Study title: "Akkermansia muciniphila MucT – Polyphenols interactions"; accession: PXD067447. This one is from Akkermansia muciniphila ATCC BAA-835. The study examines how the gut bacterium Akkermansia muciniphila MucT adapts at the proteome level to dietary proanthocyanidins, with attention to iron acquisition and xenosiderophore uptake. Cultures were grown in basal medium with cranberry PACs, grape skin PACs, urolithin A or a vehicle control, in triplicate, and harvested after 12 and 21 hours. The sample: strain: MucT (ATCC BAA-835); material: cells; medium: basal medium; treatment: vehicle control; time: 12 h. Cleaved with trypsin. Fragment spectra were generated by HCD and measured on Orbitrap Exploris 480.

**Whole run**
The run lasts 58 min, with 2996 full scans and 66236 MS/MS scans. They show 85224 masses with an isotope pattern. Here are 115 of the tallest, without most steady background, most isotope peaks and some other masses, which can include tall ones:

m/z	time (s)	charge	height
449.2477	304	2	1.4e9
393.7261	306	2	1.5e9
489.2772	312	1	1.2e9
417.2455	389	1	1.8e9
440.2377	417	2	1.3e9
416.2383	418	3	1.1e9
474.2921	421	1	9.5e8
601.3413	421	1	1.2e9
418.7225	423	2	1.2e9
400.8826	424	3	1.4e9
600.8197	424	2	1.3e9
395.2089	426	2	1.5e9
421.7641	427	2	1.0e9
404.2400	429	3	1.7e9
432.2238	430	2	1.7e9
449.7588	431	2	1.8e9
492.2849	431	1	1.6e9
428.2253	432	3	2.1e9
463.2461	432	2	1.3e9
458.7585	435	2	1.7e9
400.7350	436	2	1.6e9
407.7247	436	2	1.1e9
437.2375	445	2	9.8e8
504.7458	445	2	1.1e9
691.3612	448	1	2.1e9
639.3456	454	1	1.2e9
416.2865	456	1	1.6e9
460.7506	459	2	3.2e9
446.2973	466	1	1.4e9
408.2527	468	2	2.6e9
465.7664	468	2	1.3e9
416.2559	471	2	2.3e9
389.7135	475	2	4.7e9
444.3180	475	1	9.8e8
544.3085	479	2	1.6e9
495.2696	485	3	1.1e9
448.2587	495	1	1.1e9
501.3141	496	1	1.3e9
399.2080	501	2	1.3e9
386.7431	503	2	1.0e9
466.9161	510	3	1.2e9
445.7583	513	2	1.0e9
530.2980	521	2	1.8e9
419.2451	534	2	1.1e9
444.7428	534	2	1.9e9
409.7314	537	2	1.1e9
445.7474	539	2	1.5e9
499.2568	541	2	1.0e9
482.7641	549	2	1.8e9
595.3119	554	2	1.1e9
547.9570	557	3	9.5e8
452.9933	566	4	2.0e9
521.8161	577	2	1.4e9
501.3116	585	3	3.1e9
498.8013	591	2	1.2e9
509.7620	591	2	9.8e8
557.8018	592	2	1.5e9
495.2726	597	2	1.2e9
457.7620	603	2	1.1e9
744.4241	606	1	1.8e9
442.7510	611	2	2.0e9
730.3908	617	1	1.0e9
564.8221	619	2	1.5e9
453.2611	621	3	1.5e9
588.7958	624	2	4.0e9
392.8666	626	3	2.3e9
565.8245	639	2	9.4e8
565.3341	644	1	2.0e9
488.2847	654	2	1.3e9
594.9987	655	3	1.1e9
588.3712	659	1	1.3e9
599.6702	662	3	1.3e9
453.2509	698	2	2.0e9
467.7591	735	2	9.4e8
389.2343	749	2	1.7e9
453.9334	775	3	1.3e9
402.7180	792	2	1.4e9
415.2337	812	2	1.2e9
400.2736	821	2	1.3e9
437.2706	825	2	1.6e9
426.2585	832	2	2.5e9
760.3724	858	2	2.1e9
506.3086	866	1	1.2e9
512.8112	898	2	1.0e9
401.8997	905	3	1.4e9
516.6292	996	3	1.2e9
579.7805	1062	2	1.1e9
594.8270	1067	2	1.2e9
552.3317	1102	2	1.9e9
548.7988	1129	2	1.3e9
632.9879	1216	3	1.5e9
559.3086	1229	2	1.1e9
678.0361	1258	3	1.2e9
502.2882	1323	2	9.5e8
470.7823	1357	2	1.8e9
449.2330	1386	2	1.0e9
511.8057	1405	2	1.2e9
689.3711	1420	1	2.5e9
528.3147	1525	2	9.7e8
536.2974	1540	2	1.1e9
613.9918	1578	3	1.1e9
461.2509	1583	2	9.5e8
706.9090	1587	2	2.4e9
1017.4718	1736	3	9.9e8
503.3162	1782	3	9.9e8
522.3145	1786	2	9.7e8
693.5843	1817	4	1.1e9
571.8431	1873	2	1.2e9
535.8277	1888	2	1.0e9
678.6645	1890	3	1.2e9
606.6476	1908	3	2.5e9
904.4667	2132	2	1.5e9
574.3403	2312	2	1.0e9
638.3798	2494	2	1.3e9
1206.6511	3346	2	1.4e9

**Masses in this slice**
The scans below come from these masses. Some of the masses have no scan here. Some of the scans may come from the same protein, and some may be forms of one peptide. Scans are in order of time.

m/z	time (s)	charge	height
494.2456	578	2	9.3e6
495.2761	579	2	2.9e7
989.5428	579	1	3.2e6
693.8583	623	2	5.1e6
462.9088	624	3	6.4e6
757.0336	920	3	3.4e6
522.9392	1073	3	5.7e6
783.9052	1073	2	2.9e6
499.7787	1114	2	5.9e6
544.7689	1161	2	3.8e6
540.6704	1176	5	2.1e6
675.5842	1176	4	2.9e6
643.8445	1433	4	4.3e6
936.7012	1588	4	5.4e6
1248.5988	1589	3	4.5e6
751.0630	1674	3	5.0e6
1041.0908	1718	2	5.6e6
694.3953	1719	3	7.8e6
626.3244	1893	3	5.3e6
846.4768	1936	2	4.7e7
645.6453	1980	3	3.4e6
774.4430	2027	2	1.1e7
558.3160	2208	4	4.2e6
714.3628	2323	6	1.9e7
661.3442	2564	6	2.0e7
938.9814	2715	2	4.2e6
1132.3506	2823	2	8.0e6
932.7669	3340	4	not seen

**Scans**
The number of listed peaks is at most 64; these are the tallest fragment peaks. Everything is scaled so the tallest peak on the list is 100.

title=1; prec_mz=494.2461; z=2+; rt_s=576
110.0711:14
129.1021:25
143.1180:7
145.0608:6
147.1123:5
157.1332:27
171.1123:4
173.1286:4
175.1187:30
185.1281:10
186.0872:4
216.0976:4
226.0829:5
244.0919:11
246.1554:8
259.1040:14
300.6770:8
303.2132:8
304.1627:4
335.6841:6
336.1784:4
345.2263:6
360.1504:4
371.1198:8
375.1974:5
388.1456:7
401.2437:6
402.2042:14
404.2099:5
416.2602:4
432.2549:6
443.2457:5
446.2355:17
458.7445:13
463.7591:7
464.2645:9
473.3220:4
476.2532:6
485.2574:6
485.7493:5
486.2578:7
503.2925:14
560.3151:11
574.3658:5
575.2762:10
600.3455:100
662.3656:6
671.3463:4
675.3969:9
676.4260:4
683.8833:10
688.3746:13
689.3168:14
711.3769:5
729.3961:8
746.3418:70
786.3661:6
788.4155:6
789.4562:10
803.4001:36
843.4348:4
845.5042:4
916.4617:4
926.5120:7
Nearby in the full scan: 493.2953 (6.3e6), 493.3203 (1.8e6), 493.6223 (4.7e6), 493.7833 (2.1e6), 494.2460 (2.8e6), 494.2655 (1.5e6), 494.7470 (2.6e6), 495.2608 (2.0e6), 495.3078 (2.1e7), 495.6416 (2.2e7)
Peak annotations:
mz,ion
175.1187,y1
246.1554,y2
375.1974,y3
446.2355,y4
575.2762,y5
689.3168,y6
746.3418,y7
Likeliest peptide: AGIGNEAEAR - 99%
Protein: Uncharacterized protein (Amuc_1137, B2UR78)
Probably mixed in: SGNEPSAGIR [z=2] - b2 145.0608, b3 259.1040, y3 345.2263, b4 388.1456, y4 416.2602, y5 503.2925, y6 600.3455, y8 843.4348

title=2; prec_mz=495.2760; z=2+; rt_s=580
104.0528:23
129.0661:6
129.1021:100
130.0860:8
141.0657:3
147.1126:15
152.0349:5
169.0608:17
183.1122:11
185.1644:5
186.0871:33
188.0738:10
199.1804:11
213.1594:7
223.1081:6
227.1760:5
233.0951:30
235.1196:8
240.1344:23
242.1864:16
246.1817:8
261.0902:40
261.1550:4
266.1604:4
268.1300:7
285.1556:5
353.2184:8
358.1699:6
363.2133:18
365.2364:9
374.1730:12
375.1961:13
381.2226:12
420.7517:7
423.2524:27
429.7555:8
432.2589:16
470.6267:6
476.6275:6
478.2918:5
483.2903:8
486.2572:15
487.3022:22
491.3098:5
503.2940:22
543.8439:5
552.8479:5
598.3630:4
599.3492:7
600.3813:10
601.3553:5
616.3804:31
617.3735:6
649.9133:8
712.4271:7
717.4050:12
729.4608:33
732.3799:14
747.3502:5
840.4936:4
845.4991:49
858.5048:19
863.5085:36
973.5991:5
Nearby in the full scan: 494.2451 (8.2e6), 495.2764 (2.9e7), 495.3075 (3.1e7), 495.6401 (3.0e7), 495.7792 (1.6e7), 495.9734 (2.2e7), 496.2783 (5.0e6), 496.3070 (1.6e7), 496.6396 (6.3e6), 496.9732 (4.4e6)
Peak annotations:
mz,ion
104.0528,imm. M
129.1021,y1-H2O
130.0860,y1-NH3
147.1126,y1
233.0951,a2
261.0902,b2
261.1550,y2
358.1699,y3-NH3
365.2364,y6(2+)
374.1730,b3
375.1961,y3
420.7517,y7-H2O(2+)
429.7555,y7(2+)
503.2940,y4
599.3492,y5-NH3
616.3804,y5
712.4271,y6-NH3
729.4608,y6
840.4936,y7-H2O
858.5048,y7
Likeliest peptide: MEIIKNNK - 99%
Protein: Cupin 2 conserved barrel domain protein (Amuc_0833, B2UQD1)

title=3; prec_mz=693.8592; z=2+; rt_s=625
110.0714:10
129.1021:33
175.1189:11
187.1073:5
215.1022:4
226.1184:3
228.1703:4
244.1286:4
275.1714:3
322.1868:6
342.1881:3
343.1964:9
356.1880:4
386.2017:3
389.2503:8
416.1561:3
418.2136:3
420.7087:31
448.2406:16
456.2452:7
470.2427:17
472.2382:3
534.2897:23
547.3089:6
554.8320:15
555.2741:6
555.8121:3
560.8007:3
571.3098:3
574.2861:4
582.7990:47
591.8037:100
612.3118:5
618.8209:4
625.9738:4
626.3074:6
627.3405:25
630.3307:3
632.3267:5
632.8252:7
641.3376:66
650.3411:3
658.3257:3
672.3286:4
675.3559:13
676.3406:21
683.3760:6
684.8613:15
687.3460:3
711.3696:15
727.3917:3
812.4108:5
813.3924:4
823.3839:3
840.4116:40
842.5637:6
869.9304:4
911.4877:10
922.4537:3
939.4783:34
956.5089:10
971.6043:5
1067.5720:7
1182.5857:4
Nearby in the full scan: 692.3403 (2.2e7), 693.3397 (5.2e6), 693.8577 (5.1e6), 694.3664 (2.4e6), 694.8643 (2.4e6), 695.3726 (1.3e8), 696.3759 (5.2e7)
Peak annotations:
mz,ion
110.0714,imm. H
187.1073,y2-H2O
215.1022,int(DV)
228.1703,int(VK)
244.1286,int(KD)
343.1964,int(VKD)
356.1880,b6(2+)
418.2136,b3
420.7087,b7(2+)
448.2406,y4
470.2427,b8(2+)
472.2382,int(EVKD)
534.2897,b9(2+)
547.3089,y5
555.2741,b4
582.7990,b10-H2O(2+)
591.8037,b10(2+)
632.3267,b11-H2O(2+)
632.8252,b11-NH3(2+)
641.3376,b11(2+)
683.3760,a6
684.8613,prec-H2O(2+)
711.3696,b6
812.4108,a7
823.3839,b7-NH3
840.4116,b7
911.4877,a8
922.4537,b8-NH3
939.4783,b8
1067.5720,b9
1182.5857,b10
Likeliest peptide: FRNHGVEVKDVS - 99%
Protein: YcxB-like protein domain-containing protein (Amuc_2047, B2UP86)

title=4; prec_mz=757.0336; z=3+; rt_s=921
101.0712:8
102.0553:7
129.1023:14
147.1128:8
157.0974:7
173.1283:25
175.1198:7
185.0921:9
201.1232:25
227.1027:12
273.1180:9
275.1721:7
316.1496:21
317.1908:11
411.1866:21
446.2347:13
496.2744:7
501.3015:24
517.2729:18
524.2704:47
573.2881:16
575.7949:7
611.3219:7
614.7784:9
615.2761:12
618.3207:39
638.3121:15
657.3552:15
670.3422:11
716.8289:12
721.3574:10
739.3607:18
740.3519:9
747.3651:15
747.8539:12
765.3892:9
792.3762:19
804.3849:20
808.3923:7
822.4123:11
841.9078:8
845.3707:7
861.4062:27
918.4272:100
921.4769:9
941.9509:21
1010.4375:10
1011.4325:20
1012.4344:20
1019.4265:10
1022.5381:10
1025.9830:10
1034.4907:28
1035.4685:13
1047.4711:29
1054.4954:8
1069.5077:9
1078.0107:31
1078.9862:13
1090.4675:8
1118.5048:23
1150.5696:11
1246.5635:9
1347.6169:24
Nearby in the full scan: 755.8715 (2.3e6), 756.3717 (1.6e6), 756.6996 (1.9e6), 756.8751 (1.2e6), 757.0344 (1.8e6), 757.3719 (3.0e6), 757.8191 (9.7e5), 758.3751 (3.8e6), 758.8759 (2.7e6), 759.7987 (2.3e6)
Peak annotations:
mz,ion
101.0712,imm. Q
102.0553,imm. E
173.1283,a2
175.1198,y1
201.1232,b2
273.1180,int(SGQ)
317.1908,y3
446.2347,y4
517.2729,y5
575.7949,b11(2+)
611.3219,b12(2+)
614.7784,y13-H2O(2+)
615.2761,y13-NH3(2+)
618.3207,y6
747.3651,y7
792.3762,y16(2+)
804.3849,y8
822.4123,b8
841.9078,y17(2+)
861.4062,y9
918.4272,y10
921.4769,b9
941.9509,y19(2+)
1022.5381,b10
1025.9830,y21-NH3(2+)
1034.4907,y21(2+)
1047.4711,y11
1069.5077,y22-NH3(2+)
1078.0107,y22(2+)
1118.5048,y12
1150.5696,b11
1246.5635,y13
1347.6169,y14
Likeliest peptide: LSGQAEVHVTQAEGGGETAEAAR as its M+1 isotope - 99%
Protein: Sialate O-acetylesterase domain-containing protein (Amuc_0837, B2UQD5)

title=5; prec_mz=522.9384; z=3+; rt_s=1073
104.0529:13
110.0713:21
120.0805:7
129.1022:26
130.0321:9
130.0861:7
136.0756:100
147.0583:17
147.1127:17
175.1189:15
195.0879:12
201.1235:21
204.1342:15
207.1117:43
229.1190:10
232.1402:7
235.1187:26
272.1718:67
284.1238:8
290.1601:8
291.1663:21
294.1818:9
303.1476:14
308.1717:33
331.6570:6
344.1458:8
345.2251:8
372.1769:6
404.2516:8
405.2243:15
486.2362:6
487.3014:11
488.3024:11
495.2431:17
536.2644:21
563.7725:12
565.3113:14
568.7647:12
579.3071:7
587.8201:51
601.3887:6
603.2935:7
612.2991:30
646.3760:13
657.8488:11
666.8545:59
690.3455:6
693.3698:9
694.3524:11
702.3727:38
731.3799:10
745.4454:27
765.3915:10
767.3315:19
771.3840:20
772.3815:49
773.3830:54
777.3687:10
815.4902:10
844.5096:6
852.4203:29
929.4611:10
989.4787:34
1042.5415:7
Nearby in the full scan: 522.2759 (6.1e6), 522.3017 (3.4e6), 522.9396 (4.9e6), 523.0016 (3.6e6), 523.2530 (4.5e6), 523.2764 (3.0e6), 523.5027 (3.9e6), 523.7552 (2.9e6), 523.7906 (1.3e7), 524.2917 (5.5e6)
Peak annotations:
mz,ion
120.0805,imm. F
129.1022,y1-H2O
130.0861,y1-NH3
136.0756,imm. Y
147.1127,y1
204.1342,y2
207.1117,a2
291.1663,y3
404.2516,y4
579.3071,y11-NH3(2+)
587.8201,y11(2+)
657.8488,y13-H2O(2+)
666.8545,y13(2+)
693.3698,y14-H2O(2+)
702.3727,y14(2+)
Likeliest peptide: YAGTPFRNNAALSGK - 99%
Protein: Mg chelatase, subunit ChlI (Amuc_0788, B2UQ87)

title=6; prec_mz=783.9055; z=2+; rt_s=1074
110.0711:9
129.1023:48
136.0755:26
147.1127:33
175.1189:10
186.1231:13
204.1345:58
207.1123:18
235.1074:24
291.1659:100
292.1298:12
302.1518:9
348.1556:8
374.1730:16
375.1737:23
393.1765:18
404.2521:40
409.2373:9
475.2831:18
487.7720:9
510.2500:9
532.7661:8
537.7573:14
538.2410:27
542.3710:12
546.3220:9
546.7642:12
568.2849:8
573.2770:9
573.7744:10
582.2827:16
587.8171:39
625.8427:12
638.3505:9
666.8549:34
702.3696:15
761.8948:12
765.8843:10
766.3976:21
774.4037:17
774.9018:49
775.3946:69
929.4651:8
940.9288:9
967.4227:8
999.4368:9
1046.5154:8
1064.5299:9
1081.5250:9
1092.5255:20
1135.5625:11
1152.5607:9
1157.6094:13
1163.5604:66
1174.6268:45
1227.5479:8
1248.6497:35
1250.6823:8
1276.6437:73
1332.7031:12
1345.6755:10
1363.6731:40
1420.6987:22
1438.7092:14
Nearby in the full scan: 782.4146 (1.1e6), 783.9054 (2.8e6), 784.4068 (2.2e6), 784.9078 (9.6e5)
Same neutral mass as scan 5, in a different charge state and at about the same time. The peaks in common include scan 5's y1, y2, y3, y4, y11(2+), y13(2+) and y14(2+).
Peak annotations:
mz,ion
129.1023,y1-H2O
136.0755,imm. Y
147.1127,y1
186.1231,y2-H2O
204.1345,y2
207.1123,a2
235.1074,b2
291.1659,y3
292.1298,b3
393.1765,b4
404.2521,y4
475.2831,y5
537.7573,b10-H2O(2+)
546.3220,y6
546.7642,b10(2+)
573.2770,b11-H2O(2+)
573.7744,b11-NH3(2+)
582.2827,b11(2+)
587.8171,y11(2+)
638.3505,y12(2+)
666.8549,y13(2+)
702.3696,y14(2+)
774.4037,y8
774.9018,prec-H2O(2+)
775.3946,prec-NH3(2+)
1064.5299,a10
1092.5255,b10
1135.5625,a11
1157.6094,y11-NH3
1163.5604,b11
1174.6268,y11
1248.6497,a12
1276.6437,b12
1332.7031,y13
1345.6755,b13-H2O
1363.6731,b13
1420.6987,b14
Likeliest peptide: YAGTPFRNNAALSGK - 99%
Protein: Mg chelatase, subunit ChlI (Amuc_0788, B2UQ87)

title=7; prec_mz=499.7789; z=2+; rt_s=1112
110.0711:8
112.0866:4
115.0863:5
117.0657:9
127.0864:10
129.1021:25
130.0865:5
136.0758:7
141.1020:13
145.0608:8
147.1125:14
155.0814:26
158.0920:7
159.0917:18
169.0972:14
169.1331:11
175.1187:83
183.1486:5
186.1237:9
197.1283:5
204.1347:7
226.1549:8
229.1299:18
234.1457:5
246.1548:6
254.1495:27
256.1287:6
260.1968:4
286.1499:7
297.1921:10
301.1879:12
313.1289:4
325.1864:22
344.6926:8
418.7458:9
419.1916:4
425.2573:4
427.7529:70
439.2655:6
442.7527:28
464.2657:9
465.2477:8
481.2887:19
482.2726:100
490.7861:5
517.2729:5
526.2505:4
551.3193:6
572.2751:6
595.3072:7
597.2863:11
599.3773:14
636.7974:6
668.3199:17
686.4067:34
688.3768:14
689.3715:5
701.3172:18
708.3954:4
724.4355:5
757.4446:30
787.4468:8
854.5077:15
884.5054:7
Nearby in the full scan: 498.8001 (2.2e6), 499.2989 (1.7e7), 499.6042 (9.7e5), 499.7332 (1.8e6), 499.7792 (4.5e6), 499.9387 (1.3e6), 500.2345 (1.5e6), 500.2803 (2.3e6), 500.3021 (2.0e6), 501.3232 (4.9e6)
Peak annotations:
mz,ion
117.0657,a2
129.1021,y1-H2O
130.0865,y1-NH3
145.0608,b2
147.1125,y1
256.1287,int(SPA)
260.1968,y2
418.7458,y8-H2O(2+)
427.7529,y8(2+)
595.3072,int(PASPEL)
599.3773,y5
686.4067,y6
757.4446,y7
Likeliest peptide: GSPASPELLK - 99%
Protein: Sialate O-acetylesterase domain-containing protein (Amuc_0837, B2UQD5)

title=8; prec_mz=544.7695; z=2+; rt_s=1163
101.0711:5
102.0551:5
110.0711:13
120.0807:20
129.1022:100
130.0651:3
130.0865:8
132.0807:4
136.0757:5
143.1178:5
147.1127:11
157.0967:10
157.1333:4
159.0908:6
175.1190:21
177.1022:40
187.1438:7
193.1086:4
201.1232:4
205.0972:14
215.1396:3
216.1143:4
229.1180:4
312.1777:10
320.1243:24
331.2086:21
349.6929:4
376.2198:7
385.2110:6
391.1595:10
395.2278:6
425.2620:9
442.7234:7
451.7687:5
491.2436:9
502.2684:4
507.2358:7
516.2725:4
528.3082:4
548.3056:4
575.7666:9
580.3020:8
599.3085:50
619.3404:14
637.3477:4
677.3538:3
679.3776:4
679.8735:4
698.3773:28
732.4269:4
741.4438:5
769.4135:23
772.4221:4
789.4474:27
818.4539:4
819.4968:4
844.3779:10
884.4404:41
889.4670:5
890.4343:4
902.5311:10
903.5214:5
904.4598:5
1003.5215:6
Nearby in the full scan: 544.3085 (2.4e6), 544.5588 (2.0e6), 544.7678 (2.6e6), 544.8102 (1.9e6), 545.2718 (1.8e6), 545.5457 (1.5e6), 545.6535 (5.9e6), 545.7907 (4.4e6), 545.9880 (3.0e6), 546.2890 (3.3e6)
Peak annotations:
mz,ion
110.0711,imm. H
120.0807,imm. F
175.1190,y1
177.1022,a2
205.0972,b2
312.1777,y2
320.1243,b3
349.6929,y5(2+)
385.2110,y6(2+)
391.1595,b4
425.2620,y3
442.7234,y7(2+)
599.3085,y4
698.3773,y5
769.4135,y6
884.4404,y7
Likeliest peptide: GFDAVC[Propionamide]IHR - 90%
Protein: Glycosyl transferase family 2 (Amuc_1766, B2UMM8)

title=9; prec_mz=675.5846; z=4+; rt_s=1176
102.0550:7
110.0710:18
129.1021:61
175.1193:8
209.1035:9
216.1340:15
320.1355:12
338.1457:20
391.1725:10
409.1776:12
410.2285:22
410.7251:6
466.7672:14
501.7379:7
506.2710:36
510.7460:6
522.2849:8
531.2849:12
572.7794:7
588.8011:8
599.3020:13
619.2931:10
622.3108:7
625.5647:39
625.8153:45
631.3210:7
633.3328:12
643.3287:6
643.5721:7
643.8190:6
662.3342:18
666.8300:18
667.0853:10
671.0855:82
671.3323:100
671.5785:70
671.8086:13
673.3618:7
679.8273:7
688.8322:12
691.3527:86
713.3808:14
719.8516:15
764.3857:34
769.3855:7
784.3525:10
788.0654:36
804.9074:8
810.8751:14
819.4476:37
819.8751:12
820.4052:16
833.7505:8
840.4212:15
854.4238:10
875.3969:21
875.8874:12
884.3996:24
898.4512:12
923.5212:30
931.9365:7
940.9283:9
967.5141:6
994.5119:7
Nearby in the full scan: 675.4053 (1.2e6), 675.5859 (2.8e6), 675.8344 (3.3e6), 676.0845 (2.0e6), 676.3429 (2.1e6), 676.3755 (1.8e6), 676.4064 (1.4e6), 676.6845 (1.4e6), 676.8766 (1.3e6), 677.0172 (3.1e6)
Peak annotations:
mz,ion
102.0550,a1
110.0710,imm. H
175.1193,y1
209.1035,int(AH)
320.1355,b3-H2O
338.1457,b3
391.1725,b4-H2O
409.1776,b4
410.2285,y7(2+)
466.7672,y8(2+)
501.7379,b9-H2O(2+)
506.2710,y4
510.7460,b9(2+)
522.2849,y9-H2O(2+)
531.2849,y9(2+)
572.7794,b11-H2O(2+)
588.8011,y10(2+)
622.3108,b12-H2O(2+)
625.5647,y22(4+)
625.8153,y22(4+) iso1
631.3210,b12(2+)
662.3342,b6
671.0855,prec-H2O(4+)
671.3323,prec-NH3(4+)
671.5785,prec-NH3(4+) iso1
679.8273,b13-H2O(2+)
688.8322,b13(2+)
691.3527,y6
719.8516,y12(2+)
769.3855,y13(2+)
788.0654,y21(3+)
804.9074,y14(2+)
810.8751,b15-H2O(2+)
819.4476,y7
819.8751,b15(2+)
833.7505,y22(3+)
840.4212,y15(2+)
875.3969,b16-H2O(2+)
875.8874,b16-NH3(2+)
884.3996,b16(2+)
931.9365,b17-H2O(2+)
940.9283,b17(2+)
Likeliest peptide: EAHAPRDKDAAVDFDEIKGQPYAR - 99%
Protein: Mg chelatase, subunit ChlI (Amuc_0788, B2UQ87)

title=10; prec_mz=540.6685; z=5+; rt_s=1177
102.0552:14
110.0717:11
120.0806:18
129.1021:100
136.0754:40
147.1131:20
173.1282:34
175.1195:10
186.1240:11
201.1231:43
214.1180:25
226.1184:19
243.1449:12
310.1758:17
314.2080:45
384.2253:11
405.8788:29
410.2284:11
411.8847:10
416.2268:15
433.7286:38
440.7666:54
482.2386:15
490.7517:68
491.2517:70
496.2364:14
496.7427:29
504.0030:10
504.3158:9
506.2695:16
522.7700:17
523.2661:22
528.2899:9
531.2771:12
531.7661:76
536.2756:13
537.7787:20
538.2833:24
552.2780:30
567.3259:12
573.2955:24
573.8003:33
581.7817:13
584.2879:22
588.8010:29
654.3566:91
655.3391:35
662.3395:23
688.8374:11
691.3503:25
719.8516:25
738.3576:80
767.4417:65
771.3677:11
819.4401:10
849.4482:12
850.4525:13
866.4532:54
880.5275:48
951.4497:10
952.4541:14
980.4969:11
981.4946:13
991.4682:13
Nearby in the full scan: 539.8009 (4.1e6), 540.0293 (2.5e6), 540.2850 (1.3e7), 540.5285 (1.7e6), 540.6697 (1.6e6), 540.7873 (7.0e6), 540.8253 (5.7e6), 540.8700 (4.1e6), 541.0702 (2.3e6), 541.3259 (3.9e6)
Same neutral mass as scan 9, in a different charge state and at about the same time. The peaks in common include scan 9's b13(2+), y1, y4, y6, y7, y7(2+), y10(2+) and y12(2+).
Peak annotations:
mz,ion
102.0552,a1
110.0717,imm. H
120.0806,imm. F
136.0754,imm. Y
175.1195,y1
410.2284,y7(2+)
506.2695,y4
522.7700,y9-NH3(2+)
581.7817,b11(2+)
588.8010,y10(2+)
662.3395,b6
688.8374,b13(2+)
691.3503,y6
719.8516,y12(2+)
819.4401,y7
Likeliest peptide: EAHAPRDKDAAVDFDEIKGQPYAR - 90%
Protein: Mg chelatase, subunit ChlI (Amuc_0788, B2UQ87)
Probably mixed in: SLLISTYKR [z=2] - b2 201.1231, b3 314.2080, y4 567.3259, y5 654.3566, y6 767.4417, y7 880.5275

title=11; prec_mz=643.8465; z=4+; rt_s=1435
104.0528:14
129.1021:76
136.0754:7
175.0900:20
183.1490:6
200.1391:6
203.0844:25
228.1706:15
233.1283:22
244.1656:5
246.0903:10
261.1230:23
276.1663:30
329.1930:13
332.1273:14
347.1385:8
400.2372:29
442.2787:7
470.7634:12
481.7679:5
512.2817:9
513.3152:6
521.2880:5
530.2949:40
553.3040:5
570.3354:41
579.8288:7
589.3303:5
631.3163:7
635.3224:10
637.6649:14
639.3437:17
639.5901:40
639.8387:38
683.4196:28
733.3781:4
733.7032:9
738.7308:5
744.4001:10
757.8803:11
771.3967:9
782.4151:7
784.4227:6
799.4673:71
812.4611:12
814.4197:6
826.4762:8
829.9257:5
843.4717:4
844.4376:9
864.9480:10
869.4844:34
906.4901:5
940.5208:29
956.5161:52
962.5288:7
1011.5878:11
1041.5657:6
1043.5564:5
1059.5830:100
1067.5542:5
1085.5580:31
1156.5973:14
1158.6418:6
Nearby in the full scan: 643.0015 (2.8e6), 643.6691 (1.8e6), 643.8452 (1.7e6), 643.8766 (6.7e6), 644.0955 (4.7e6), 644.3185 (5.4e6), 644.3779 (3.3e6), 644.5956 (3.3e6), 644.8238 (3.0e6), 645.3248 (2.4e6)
Peak annotations:
mz,ion
104.0528,imm. M
129.1021,y1-H2O
136.0754,imm. Y
200.1391,a2
244.1656,y2
276.1663,y7(3+)
553.3040,y15(3+)
639.3437,prec-H2O(4+)
639.5901,prec-NH3(4+)
639.8387,prec-NH3(4+) iso1
738.7308,y20(3+)
782.4151,y21(3+)
826.4762,y7
829.9257,b15-NH3(2+)
864.9480,b16-H2O(2+)
1043.5564,y19(2+)
1156.5973,b21-NH3(2+)
Likeliest peptide: QVMKDLAESRPSLGYAPTRDLPK - 90%
Protein: Sialate O-acetylesterase domain-containing protein (Amuc_0837, B2UQD5)
Probably mixed in: MAESGELGALGPR [z=2] - b2 203.0844, y3 329.1930, b3 332.1273, y4 442.2787, y5 513.3152, y6 570.3354, y7 683.4196, y8 812.4611, y9 869.4844, y10 956.5161, y11 1085.5580

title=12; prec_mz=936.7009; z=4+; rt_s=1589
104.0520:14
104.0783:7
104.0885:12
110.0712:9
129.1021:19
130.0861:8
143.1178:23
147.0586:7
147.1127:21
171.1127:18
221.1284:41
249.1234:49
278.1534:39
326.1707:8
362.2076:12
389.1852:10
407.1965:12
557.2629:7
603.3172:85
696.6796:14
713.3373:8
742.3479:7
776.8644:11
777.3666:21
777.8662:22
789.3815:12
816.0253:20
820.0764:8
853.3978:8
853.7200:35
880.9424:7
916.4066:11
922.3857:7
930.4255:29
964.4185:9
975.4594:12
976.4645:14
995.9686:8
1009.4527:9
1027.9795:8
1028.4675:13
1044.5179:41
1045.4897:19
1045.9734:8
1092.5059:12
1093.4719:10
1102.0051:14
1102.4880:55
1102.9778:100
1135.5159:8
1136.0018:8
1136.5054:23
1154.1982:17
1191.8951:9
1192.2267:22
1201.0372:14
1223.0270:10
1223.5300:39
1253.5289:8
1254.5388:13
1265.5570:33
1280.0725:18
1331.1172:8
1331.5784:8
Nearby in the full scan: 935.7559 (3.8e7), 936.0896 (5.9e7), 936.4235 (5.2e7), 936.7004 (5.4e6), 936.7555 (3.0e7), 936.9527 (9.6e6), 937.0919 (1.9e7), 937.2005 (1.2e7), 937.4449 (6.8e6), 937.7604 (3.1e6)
Peak annotations:
mz,ion
129.1021,y1-H2O
130.0861,y1-NH3
143.1178,a2
147.1127,y1
171.1127,b2
696.6796,y20(3+)
880.9424,y17(2+)
1044.5179,y20(2+)
1154.1982,y33(3+)
1191.8951,y34(3+)
1192.2267,y34(3+) iso1
1331.1172,y25(2+)
Likeliest peptide: AVLGENANWAGKNESDPETGNLTGSLEGRDTEVQGK - 60%
Protein: Sialate O-acetylesterase domain-containing protein (Amuc_0837, B2UQD5), if the peptide is right

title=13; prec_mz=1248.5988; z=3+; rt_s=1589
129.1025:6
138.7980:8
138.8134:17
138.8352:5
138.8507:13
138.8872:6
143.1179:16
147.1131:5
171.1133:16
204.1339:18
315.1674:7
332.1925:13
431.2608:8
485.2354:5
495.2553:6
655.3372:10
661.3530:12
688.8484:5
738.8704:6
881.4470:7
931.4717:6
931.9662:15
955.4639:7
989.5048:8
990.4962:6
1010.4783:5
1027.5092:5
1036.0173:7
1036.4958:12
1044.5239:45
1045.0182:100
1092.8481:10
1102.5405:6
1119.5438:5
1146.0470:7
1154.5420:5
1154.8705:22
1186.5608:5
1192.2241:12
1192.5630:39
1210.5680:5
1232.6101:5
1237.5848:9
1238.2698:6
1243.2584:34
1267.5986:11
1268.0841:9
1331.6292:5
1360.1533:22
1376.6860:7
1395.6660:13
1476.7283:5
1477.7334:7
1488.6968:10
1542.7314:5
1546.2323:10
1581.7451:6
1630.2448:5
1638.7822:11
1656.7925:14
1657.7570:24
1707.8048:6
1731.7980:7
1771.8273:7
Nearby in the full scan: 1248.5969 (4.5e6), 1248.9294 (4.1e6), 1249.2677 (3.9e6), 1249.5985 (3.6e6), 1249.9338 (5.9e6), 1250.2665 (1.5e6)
Peak annotations:
mz,ion
129.1025,y1-H2O
143.1179,a2
147.1131,y1
171.1133,b2
204.1339,y2
315.1674,y3-NH3
332.1925,y3
431.2608,y4
495.2553,y9(2+)
655.3372,b7
661.3530,y6
738.8704,y14(2+)
931.4717,y18(2+)
955.4639,b9
989.5048,y9
1036.0173,y20-NH3(2+)
1044.5239,y20(2+)
1045.0182,y20(2+) iso1
1476.7283,y14
1477.7334,y14 iso1
1656.7925,b16
Likeliest peptide: AVLGENANWAGKNESDPETGNLTGSLEGRDTEVQGK - 90%
Protein: Sialate O-acetylesterase domain-containing protein (Amuc_0837, B2UQD5)

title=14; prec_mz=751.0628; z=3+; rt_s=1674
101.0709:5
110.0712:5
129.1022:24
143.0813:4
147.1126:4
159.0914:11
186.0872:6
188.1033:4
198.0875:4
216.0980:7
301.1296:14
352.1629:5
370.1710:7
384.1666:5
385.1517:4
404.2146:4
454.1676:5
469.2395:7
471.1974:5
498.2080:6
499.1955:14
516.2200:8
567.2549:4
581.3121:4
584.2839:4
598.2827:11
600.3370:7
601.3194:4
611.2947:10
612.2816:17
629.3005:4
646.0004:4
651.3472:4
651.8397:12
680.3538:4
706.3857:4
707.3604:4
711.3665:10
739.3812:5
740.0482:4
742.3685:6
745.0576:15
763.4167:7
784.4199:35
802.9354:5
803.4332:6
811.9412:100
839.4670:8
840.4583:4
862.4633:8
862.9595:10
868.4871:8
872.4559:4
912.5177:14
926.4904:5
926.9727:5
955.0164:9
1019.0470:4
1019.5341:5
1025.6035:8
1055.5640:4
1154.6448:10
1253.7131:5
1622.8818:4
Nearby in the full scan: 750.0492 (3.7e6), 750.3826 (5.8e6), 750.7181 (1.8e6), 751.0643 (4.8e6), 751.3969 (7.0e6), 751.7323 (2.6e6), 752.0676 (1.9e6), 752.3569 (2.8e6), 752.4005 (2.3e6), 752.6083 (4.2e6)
Peak annotations:
mz,ion
101.0709,a1
129.1022,y1-H2O
147.1126,y1
159.0914,imm. W
188.1033,a2
198.0875,b2-H2O
216.0980,b2
301.1296,int(WN)
370.1710,int(PGGSA)
384.1666,b3-H2O
385.1517,b3-NH3
404.2146,y3
469.2395,int(PGGSAV)
498.2080,b4-H2O
499.1955,b4-NH3
516.2200,b4
600.3370,y5
611.2947,b5-H2O
612.2816,b5-NH3
629.3005,b5
706.3857,y13(2+)
745.0576,prec-H2O(3+)
763.4167,y15(2+)
784.4199,y7
802.9354,y16-H2O(2+)
803.4332,y16-NH3(2+)
811.9412,y16(2+)
868.4871,y17(2+)
912.5177,y8
1025.6035,y9
1154.6448,y10
1253.7131,y11
1622.8818,y16
Likeliest peptide: QSWNIPGGSAVEIKPSPVQEK - 99%
Protein: Sialate O-acetylesterase domain-containing protein (Amuc_0837, B2UQD5)

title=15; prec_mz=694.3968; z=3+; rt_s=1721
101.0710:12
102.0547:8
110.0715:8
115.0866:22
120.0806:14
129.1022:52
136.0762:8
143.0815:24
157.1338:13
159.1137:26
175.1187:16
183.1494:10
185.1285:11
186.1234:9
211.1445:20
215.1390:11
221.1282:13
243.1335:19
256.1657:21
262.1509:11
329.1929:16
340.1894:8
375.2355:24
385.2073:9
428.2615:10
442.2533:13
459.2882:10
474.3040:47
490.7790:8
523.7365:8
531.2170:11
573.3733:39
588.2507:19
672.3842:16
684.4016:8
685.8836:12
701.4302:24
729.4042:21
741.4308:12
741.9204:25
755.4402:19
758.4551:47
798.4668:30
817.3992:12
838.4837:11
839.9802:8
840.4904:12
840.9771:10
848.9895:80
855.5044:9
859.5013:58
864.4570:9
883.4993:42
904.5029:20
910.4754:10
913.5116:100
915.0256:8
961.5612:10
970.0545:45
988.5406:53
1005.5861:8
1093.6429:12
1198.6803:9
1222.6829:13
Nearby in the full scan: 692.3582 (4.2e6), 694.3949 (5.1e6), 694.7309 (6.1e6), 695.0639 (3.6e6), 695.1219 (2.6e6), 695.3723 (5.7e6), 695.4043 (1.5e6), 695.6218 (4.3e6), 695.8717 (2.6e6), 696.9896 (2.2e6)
Peak annotations:
mz,ion
101.0710,imm. Q
102.0547,imm. E
115.0866,a2
143.0815,b2
157.1338,int(AL-CO)
175.1187,y1
183.1494,int(PL-CO)
185.1285,int(AL)
211.1445,int(PL)
215.1390,int(TL)
243.1335,int(LE)
256.1657,b3
262.1509,y2
340.1894,int(PLE)
375.2355,y3
385.2073,b4
442.2533,b8(2+)
474.3040,y4
490.7790,b9(2+)
573.3733,y5
684.4016,y6-NH3
701.4302,y6
741.4308,y7-NH3
741.9204,y13(2+)
755.4402,b7
758.4551,y7
798.4668,y14(2+)
839.9802,y15-H2O(2+)
848.9895,y15(2+)
855.5044,a8
859.5013,y8
883.4993,b8
904.5029,y16-H2O(2+)
913.5116,y16(2+)
970.0545,y17(2+)
988.5406,y9
1093.6429,b10
1198.6803,y11
1222.6829,b11
Likeliest peptide: AALETLRQPLETGQVVISR - 99%
Protein: Mg chelatase, subunit ChlI (Amuc_0788, B2UQ87)
Probably mixed in: SVTGKPIKFSGEGEKLDQFGPFVPGR [z=4] - y3 329.1929, y4 428.2615, y6 672.3842, y7 729.4042

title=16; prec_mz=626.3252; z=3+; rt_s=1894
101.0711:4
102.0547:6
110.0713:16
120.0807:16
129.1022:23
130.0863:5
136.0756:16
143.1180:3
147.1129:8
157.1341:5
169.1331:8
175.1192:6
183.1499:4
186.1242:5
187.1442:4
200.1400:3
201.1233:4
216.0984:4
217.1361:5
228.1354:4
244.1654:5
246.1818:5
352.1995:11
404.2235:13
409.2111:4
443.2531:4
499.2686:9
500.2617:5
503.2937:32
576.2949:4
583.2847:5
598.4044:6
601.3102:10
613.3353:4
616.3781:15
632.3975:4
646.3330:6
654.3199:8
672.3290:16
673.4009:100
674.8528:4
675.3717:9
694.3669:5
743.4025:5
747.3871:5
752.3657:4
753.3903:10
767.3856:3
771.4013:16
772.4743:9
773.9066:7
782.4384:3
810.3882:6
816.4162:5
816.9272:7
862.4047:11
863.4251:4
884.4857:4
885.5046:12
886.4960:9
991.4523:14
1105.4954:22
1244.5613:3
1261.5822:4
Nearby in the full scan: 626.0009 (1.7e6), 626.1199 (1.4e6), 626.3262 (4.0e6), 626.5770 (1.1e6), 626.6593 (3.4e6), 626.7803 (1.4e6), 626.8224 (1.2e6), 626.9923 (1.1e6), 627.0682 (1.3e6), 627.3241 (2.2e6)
Peak annotations:
mz,ion
101.0711,imm. Q
102.0547,imm. E
110.0713,imm. H
120.0807,imm. F
175.1192,y1
187.1442,a2
200.1400,int(VQ-CO)
228.1354,int(VQ)
352.1995,b3
404.2235,y3
499.2686,b4
503.2937,y4
616.3781,y5
646.3330,b5
673.4009,y6
747.3871,b6
772.4743,y7
862.4047,b7
886.4960,y8
991.4523,b8
1105.4954,b9
1244.5613,b11-NH3
1261.5822,b11
Likeliest peptide: TIHFFTDENVGLVQTR - 99%
Protein: Glycosyl transferase family 2 (Amuc_1766, B2UMM8)

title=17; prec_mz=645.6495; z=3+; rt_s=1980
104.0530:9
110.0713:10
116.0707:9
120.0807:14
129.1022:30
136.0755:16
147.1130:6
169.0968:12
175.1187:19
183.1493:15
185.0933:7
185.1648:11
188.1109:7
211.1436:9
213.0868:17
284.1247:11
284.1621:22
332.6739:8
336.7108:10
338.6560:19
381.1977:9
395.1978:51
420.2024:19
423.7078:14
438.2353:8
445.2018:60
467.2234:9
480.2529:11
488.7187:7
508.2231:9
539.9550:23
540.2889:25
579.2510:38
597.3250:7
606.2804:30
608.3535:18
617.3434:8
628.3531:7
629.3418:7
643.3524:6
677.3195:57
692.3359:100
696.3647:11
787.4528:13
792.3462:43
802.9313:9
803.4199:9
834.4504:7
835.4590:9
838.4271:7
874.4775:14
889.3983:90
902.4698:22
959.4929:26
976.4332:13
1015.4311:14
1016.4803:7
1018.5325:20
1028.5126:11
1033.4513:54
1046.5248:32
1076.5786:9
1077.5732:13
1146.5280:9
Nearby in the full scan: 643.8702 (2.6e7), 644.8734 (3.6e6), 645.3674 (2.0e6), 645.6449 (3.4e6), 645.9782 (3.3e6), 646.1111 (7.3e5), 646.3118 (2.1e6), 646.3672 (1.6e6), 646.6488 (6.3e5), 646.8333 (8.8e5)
Peak annotations:
mz,ion
104.0530,imm. M
136.0755,imm. Y
175.1187,y1
183.1493,int(LP-CO)
185.0933,int(SP)
211.1436,int(LP)
213.0868,int(PD)
284.1247,int(PDA)
395.1978,b7(2+)
420.2024,y3
445.2018,y7(2+)
480.2529,b9(2+)
488.7187,y8(2+)
508.2231,y9-H2O(2+)
579.2510,b5
606.2804,y4
677.3195,y5
692.3359,b6
792.3462,y6
874.4775,a8
889.3983,y7
902.4698,b8
959.4929,b9
976.4332,y8
1015.4311,y9-H2O
1018.5325,a10
1028.5126,b10-H2O
1033.4513,y9
1046.5248,b10
1146.5280,y10
Likeliest peptide: SGRYDLPLGSPDAWMNR - 90%
Protein: Sialate O-acetylesterase domain-containing protein (Amuc_0837, B2UQD5)

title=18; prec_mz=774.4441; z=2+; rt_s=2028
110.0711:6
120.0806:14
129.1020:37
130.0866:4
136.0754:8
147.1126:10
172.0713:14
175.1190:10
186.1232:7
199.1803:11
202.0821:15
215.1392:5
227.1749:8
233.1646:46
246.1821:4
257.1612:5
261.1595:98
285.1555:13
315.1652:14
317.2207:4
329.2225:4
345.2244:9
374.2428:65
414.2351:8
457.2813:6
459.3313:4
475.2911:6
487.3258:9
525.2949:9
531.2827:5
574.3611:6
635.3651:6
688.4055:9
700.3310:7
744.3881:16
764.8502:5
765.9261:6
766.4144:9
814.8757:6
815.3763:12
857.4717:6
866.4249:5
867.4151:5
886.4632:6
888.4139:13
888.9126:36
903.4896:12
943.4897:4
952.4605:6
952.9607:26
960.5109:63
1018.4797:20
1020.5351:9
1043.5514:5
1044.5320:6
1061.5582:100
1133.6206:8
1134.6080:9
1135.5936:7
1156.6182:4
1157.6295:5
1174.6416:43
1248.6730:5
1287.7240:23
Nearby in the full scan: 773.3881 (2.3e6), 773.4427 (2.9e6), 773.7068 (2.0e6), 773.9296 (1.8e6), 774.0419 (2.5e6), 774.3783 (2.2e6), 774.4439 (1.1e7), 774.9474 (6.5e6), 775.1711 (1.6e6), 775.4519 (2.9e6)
Peak annotations:
mz,ion
120.0806,imm. F
129.1020,y1-H2O
130.0866,y1-NH3
147.1126,y1
199.1803,int(LL-CO)
202.0821,int(SN)
215.1392,int(LT)
227.1749,int(LL)
233.1646,a2
246.1821,y2
261.1595,b2
315.1652,int(NSL)
317.2207,y3
374.2428,b3
459.3313,a4
475.2911,int(FLLT)
487.3258,b4
531.2827,y11(2+)
574.3611,y6
635.3651,y13-H2O(2+)
688.4055,y7
765.9261,prec-NH3(2+)
886.4632,y9-NH3
903.4896,y9
943.4897,y10-NH3
960.5109,y10
1043.5514,b10-H2O
1044.5320,b10-NH3
1061.5582,b10
1156.6182,b11-H2O
1157.6295,b11-NH3
1174.6416,b11
1287.7240,y13
Likeliest peptide: IFLLTGQSNSLGAVK - 99%
Protein: Sialate O-acetylesterase domain-containing protein (Amuc_0837, B2UQD5)

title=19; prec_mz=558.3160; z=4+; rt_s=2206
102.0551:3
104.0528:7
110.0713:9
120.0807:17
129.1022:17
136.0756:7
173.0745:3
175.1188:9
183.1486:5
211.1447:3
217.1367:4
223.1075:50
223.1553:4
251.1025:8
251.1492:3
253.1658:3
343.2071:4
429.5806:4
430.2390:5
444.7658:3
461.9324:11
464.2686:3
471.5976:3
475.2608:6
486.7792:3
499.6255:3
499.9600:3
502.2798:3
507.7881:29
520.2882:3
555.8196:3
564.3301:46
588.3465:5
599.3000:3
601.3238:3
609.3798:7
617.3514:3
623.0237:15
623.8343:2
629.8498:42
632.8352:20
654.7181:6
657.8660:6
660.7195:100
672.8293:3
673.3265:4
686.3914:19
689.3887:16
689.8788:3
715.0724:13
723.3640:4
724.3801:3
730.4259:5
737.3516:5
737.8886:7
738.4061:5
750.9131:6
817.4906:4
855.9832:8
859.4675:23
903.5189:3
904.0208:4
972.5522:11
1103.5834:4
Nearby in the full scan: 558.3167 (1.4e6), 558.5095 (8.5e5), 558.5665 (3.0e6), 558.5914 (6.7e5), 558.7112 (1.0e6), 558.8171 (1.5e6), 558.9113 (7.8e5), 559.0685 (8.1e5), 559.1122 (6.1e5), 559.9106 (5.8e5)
Peak annotations:
mz,ion
102.0551,imm. E
104.0528,imm. M
136.0756,imm. Y
175.1188,y1
183.1486,int(PL-CO)
211.1447,int(PL)
223.1075,a2
251.1025,b2
343.2071,y5(2+)
430.2390,b7(2+)
464.2686,y7(2+)
486.7792,b8(2+)
502.2798,b4-H2O
507.7881,y8(2+)
520.2882,b4
555.8196,y9-NH3(2+)
564.3301,y9(2+)
623.0237,y15(3+)
629.8498,y10(2+)
660.7195,y16(3+)
686.3914,y11(2+)
715.0724,y17(3+)
730.4259,b6
750.9131,y12(2+)
855.9832,y14(2+)
859.4675,b7
972.5522,b8
1103.5834,b9
Likeliest peptide: SYIRPLELMLSLERKPER - 99%
Protein: Uncharacterized protein (Amuc_1137, B2UR78)

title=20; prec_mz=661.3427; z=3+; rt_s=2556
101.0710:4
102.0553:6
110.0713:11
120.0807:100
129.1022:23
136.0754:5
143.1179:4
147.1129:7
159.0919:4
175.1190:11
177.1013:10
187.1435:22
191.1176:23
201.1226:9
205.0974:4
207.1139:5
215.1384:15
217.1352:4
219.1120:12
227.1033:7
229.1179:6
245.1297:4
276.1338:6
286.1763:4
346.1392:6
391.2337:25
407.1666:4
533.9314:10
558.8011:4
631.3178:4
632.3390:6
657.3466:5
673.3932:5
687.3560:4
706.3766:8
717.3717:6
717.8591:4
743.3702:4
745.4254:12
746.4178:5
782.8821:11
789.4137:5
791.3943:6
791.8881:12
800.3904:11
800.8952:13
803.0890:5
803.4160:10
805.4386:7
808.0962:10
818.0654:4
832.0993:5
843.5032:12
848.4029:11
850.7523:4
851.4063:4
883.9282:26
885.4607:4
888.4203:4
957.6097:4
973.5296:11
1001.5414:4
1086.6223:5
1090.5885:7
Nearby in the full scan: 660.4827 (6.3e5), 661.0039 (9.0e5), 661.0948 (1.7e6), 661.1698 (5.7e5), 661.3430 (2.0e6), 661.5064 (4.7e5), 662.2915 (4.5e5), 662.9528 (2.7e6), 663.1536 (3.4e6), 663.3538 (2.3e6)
Peak annotations: none made
Likeliest peptide: none found

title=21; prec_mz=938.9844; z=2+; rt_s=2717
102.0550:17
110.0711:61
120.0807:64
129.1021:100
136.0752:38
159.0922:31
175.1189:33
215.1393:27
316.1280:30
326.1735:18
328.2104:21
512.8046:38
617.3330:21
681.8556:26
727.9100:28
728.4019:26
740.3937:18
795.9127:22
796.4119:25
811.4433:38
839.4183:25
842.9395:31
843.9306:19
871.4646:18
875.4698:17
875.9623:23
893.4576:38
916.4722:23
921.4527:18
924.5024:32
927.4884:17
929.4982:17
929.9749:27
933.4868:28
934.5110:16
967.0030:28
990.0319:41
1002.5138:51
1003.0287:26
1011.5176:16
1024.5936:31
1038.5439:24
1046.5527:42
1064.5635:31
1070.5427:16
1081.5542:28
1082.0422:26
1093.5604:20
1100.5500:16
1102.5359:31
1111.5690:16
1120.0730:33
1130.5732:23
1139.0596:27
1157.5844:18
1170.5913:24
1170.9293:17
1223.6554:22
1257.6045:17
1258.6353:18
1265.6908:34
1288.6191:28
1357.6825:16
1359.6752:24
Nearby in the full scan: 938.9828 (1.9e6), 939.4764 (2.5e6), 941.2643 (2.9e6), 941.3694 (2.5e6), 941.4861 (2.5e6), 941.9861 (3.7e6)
Peak annotations:
mz,ion
102.0550,imm. E
110.0711,imm. H
120.0807,imm. F
175.1189,y1
215.1393,b2
929.9749,prec-H2O(2+)
1130.5732,y10
Likeliest peptide: TIHFFTDENVGLVQTR - 50% or GLEGASSASTSEQRRLAR as its M+1 isotope - 10%
Protein: Glycosyl transferase family 2 (Amuc_1766, B2UMM8), if the peptide is right

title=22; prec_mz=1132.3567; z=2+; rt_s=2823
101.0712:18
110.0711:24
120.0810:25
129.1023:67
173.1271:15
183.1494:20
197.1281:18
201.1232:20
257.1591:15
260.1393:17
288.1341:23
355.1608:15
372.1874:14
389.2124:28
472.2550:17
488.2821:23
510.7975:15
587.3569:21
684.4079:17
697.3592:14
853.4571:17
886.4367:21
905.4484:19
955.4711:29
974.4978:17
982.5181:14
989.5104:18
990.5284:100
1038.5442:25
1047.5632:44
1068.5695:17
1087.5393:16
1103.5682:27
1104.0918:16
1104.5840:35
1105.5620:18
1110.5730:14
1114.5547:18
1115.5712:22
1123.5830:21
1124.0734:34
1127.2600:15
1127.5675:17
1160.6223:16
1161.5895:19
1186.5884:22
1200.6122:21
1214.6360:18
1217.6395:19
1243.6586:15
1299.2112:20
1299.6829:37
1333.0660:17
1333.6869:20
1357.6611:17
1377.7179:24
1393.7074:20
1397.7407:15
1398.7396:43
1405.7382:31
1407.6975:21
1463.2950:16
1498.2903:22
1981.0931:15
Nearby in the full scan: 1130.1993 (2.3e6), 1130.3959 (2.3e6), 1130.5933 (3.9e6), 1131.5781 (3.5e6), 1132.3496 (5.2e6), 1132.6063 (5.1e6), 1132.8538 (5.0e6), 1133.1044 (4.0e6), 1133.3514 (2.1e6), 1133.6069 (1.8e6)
Peak annotations: none made
Likeliest peptide: unassigned

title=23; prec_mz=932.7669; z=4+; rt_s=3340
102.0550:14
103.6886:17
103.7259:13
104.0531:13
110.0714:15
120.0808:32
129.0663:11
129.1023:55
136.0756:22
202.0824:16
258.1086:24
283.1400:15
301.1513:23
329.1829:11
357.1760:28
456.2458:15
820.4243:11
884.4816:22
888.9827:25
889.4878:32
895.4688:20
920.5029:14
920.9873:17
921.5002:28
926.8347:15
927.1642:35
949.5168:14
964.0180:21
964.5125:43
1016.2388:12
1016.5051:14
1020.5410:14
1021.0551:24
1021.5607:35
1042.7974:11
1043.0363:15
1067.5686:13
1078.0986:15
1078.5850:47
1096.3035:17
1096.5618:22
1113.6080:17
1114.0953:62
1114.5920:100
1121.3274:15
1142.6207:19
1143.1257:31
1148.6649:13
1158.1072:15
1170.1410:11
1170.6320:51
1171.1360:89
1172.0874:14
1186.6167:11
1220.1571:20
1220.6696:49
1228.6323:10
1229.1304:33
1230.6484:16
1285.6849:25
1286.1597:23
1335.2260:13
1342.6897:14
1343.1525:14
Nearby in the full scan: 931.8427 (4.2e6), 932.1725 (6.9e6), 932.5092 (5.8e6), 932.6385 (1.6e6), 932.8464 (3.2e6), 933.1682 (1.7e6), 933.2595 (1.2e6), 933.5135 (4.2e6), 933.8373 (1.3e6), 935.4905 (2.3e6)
Peak annotations: none made
Likeliest peptide: no confident match

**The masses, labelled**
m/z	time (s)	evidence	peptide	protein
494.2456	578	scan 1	AGIGNEAEAR	Uncharacterized protein (B2UR78)
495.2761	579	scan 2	MEIIKNNK	Cupin 2 conserved barrel domain protein (B2UQD1)
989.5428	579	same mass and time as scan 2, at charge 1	MEIIKNNK	Cupin 2 conserved barrel domain protein (B2UQD1)
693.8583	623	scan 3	FRNHGVEVKDVS	YcxB-like protein domain-containing protein (B2UP86)
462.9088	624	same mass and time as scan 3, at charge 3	FRNHGVEVKDVS	YcxB-like protein domain-containing protein (B2UP86)
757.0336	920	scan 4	LSGQAEVHVTQAEGGGETAEAAR as its M+1 isotope	Sialate O-acetylesterase domain-containing protein (B2UQD5)
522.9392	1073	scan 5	YAGTPFRNNAALSGK	Mg chelatase, subunit ChlI (B2UQ87)
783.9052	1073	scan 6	YAGTPFRNNAALSGK	Mg chelatase, subunit ChlI (B2UQ87)
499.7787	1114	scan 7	GSPASPELLK	Sialate O-acetylesterase domain-containing protein (B2UQD5)
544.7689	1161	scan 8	GFDAVC[Propionamide]IHR	Glycosyl transferase family 2 (B2UMM8)
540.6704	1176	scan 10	EAHAPRDKDAAVDFDEIKGQPYAR	Mg chelatase, subunit ChlI (B2UQ87)
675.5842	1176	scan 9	EAHAPRDKDAAVDFDEIKGQPYAR	Mg chelatase, subunit ChlI (B2UQ87)
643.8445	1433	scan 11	QVMKDLAESRPSLGYAPTRDLPK	Sialate O-acetylesterase domain-containing protein (B2UQD5)
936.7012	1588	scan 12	AVLGENANWAGKNESDPETGNLTGSLEGRDTEVQGK (uncertain)	Sialate O-acetylesterase domain-containing protein (B2UQD5), if the peptide is right
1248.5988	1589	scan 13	AVLGENANWAGKNESDPETGNLTGSLEGRDTEVQGK	Sialate O-acetylesterase domain-containing protein (B2UQD5)
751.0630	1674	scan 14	QSWNIPGGSAVEIKPSPVQEK	Sialate O-acetylesterase domain-containing protein (B2UQD5)
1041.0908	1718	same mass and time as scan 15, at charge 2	AALETLRQPLETGQVVISR	Mg chelatase, subunit ChlI (B2UQ87)
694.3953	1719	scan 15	AALETLRQPLETGQVVISR	Mg chelatase, subunit ChlI (B2UQ87)
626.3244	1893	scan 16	TIHFFTDENVGLVQTR	Glycosyl transferase family 2 (B2UMM8)
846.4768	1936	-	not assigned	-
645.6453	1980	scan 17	SGRYDLPLGSPDAWMNR	Sialate O-acetylesterase domain-containing protein (B2UQD5)
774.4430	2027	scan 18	IFLLTGQSNSLGAVK	Sialate O-acetylesterase domain-containing protein (B2UQD5)
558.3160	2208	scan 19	SYIRPLELMLSLERKPER	Uncharacterized protein (B2UR78)
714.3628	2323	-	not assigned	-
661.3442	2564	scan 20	not assigned	-
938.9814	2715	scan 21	TIHFFTDENVGLVQTR (uncertain)	Glycosyl transferase family 2 (B2UMM8), if the peptide is right
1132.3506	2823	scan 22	not assigned	-
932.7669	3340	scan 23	not assigned	-

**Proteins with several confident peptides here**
- Scans 1 and 19: 2 peptides of Uncharacterized protein (Amuc_1137, B2UR78). These scans cover residues 326-335 and 377-394 of its 396 residues.
- Scans 4, 7, 11, 13, 14, 17 and 18: 7 peptides of Sialate O-acetylesterase domain-containing protein (Amuc_0837, B2UQD5). These scans cover residues 24-48, 207-242, 246-268, 308-324, 403-423 and 429-451 of its 518 residues. Scan 12 may belong here too.
- Scans 5, 6, 9, 10 and 15: 3 peptides of Mg chelatase, subunit ChlI (Amuc_0788, B2UQ87). These scans cover residues 182-205, 315-333 and 428-442 of its 511 residues.
- Scans 8 and 16: 2 peptides of Glycosyl transferase family 2 (Amuc_1766, B2UMM8). These scans cover residues 111-119 and 159-174 of its 505 residues. Scan 21 may belong here too.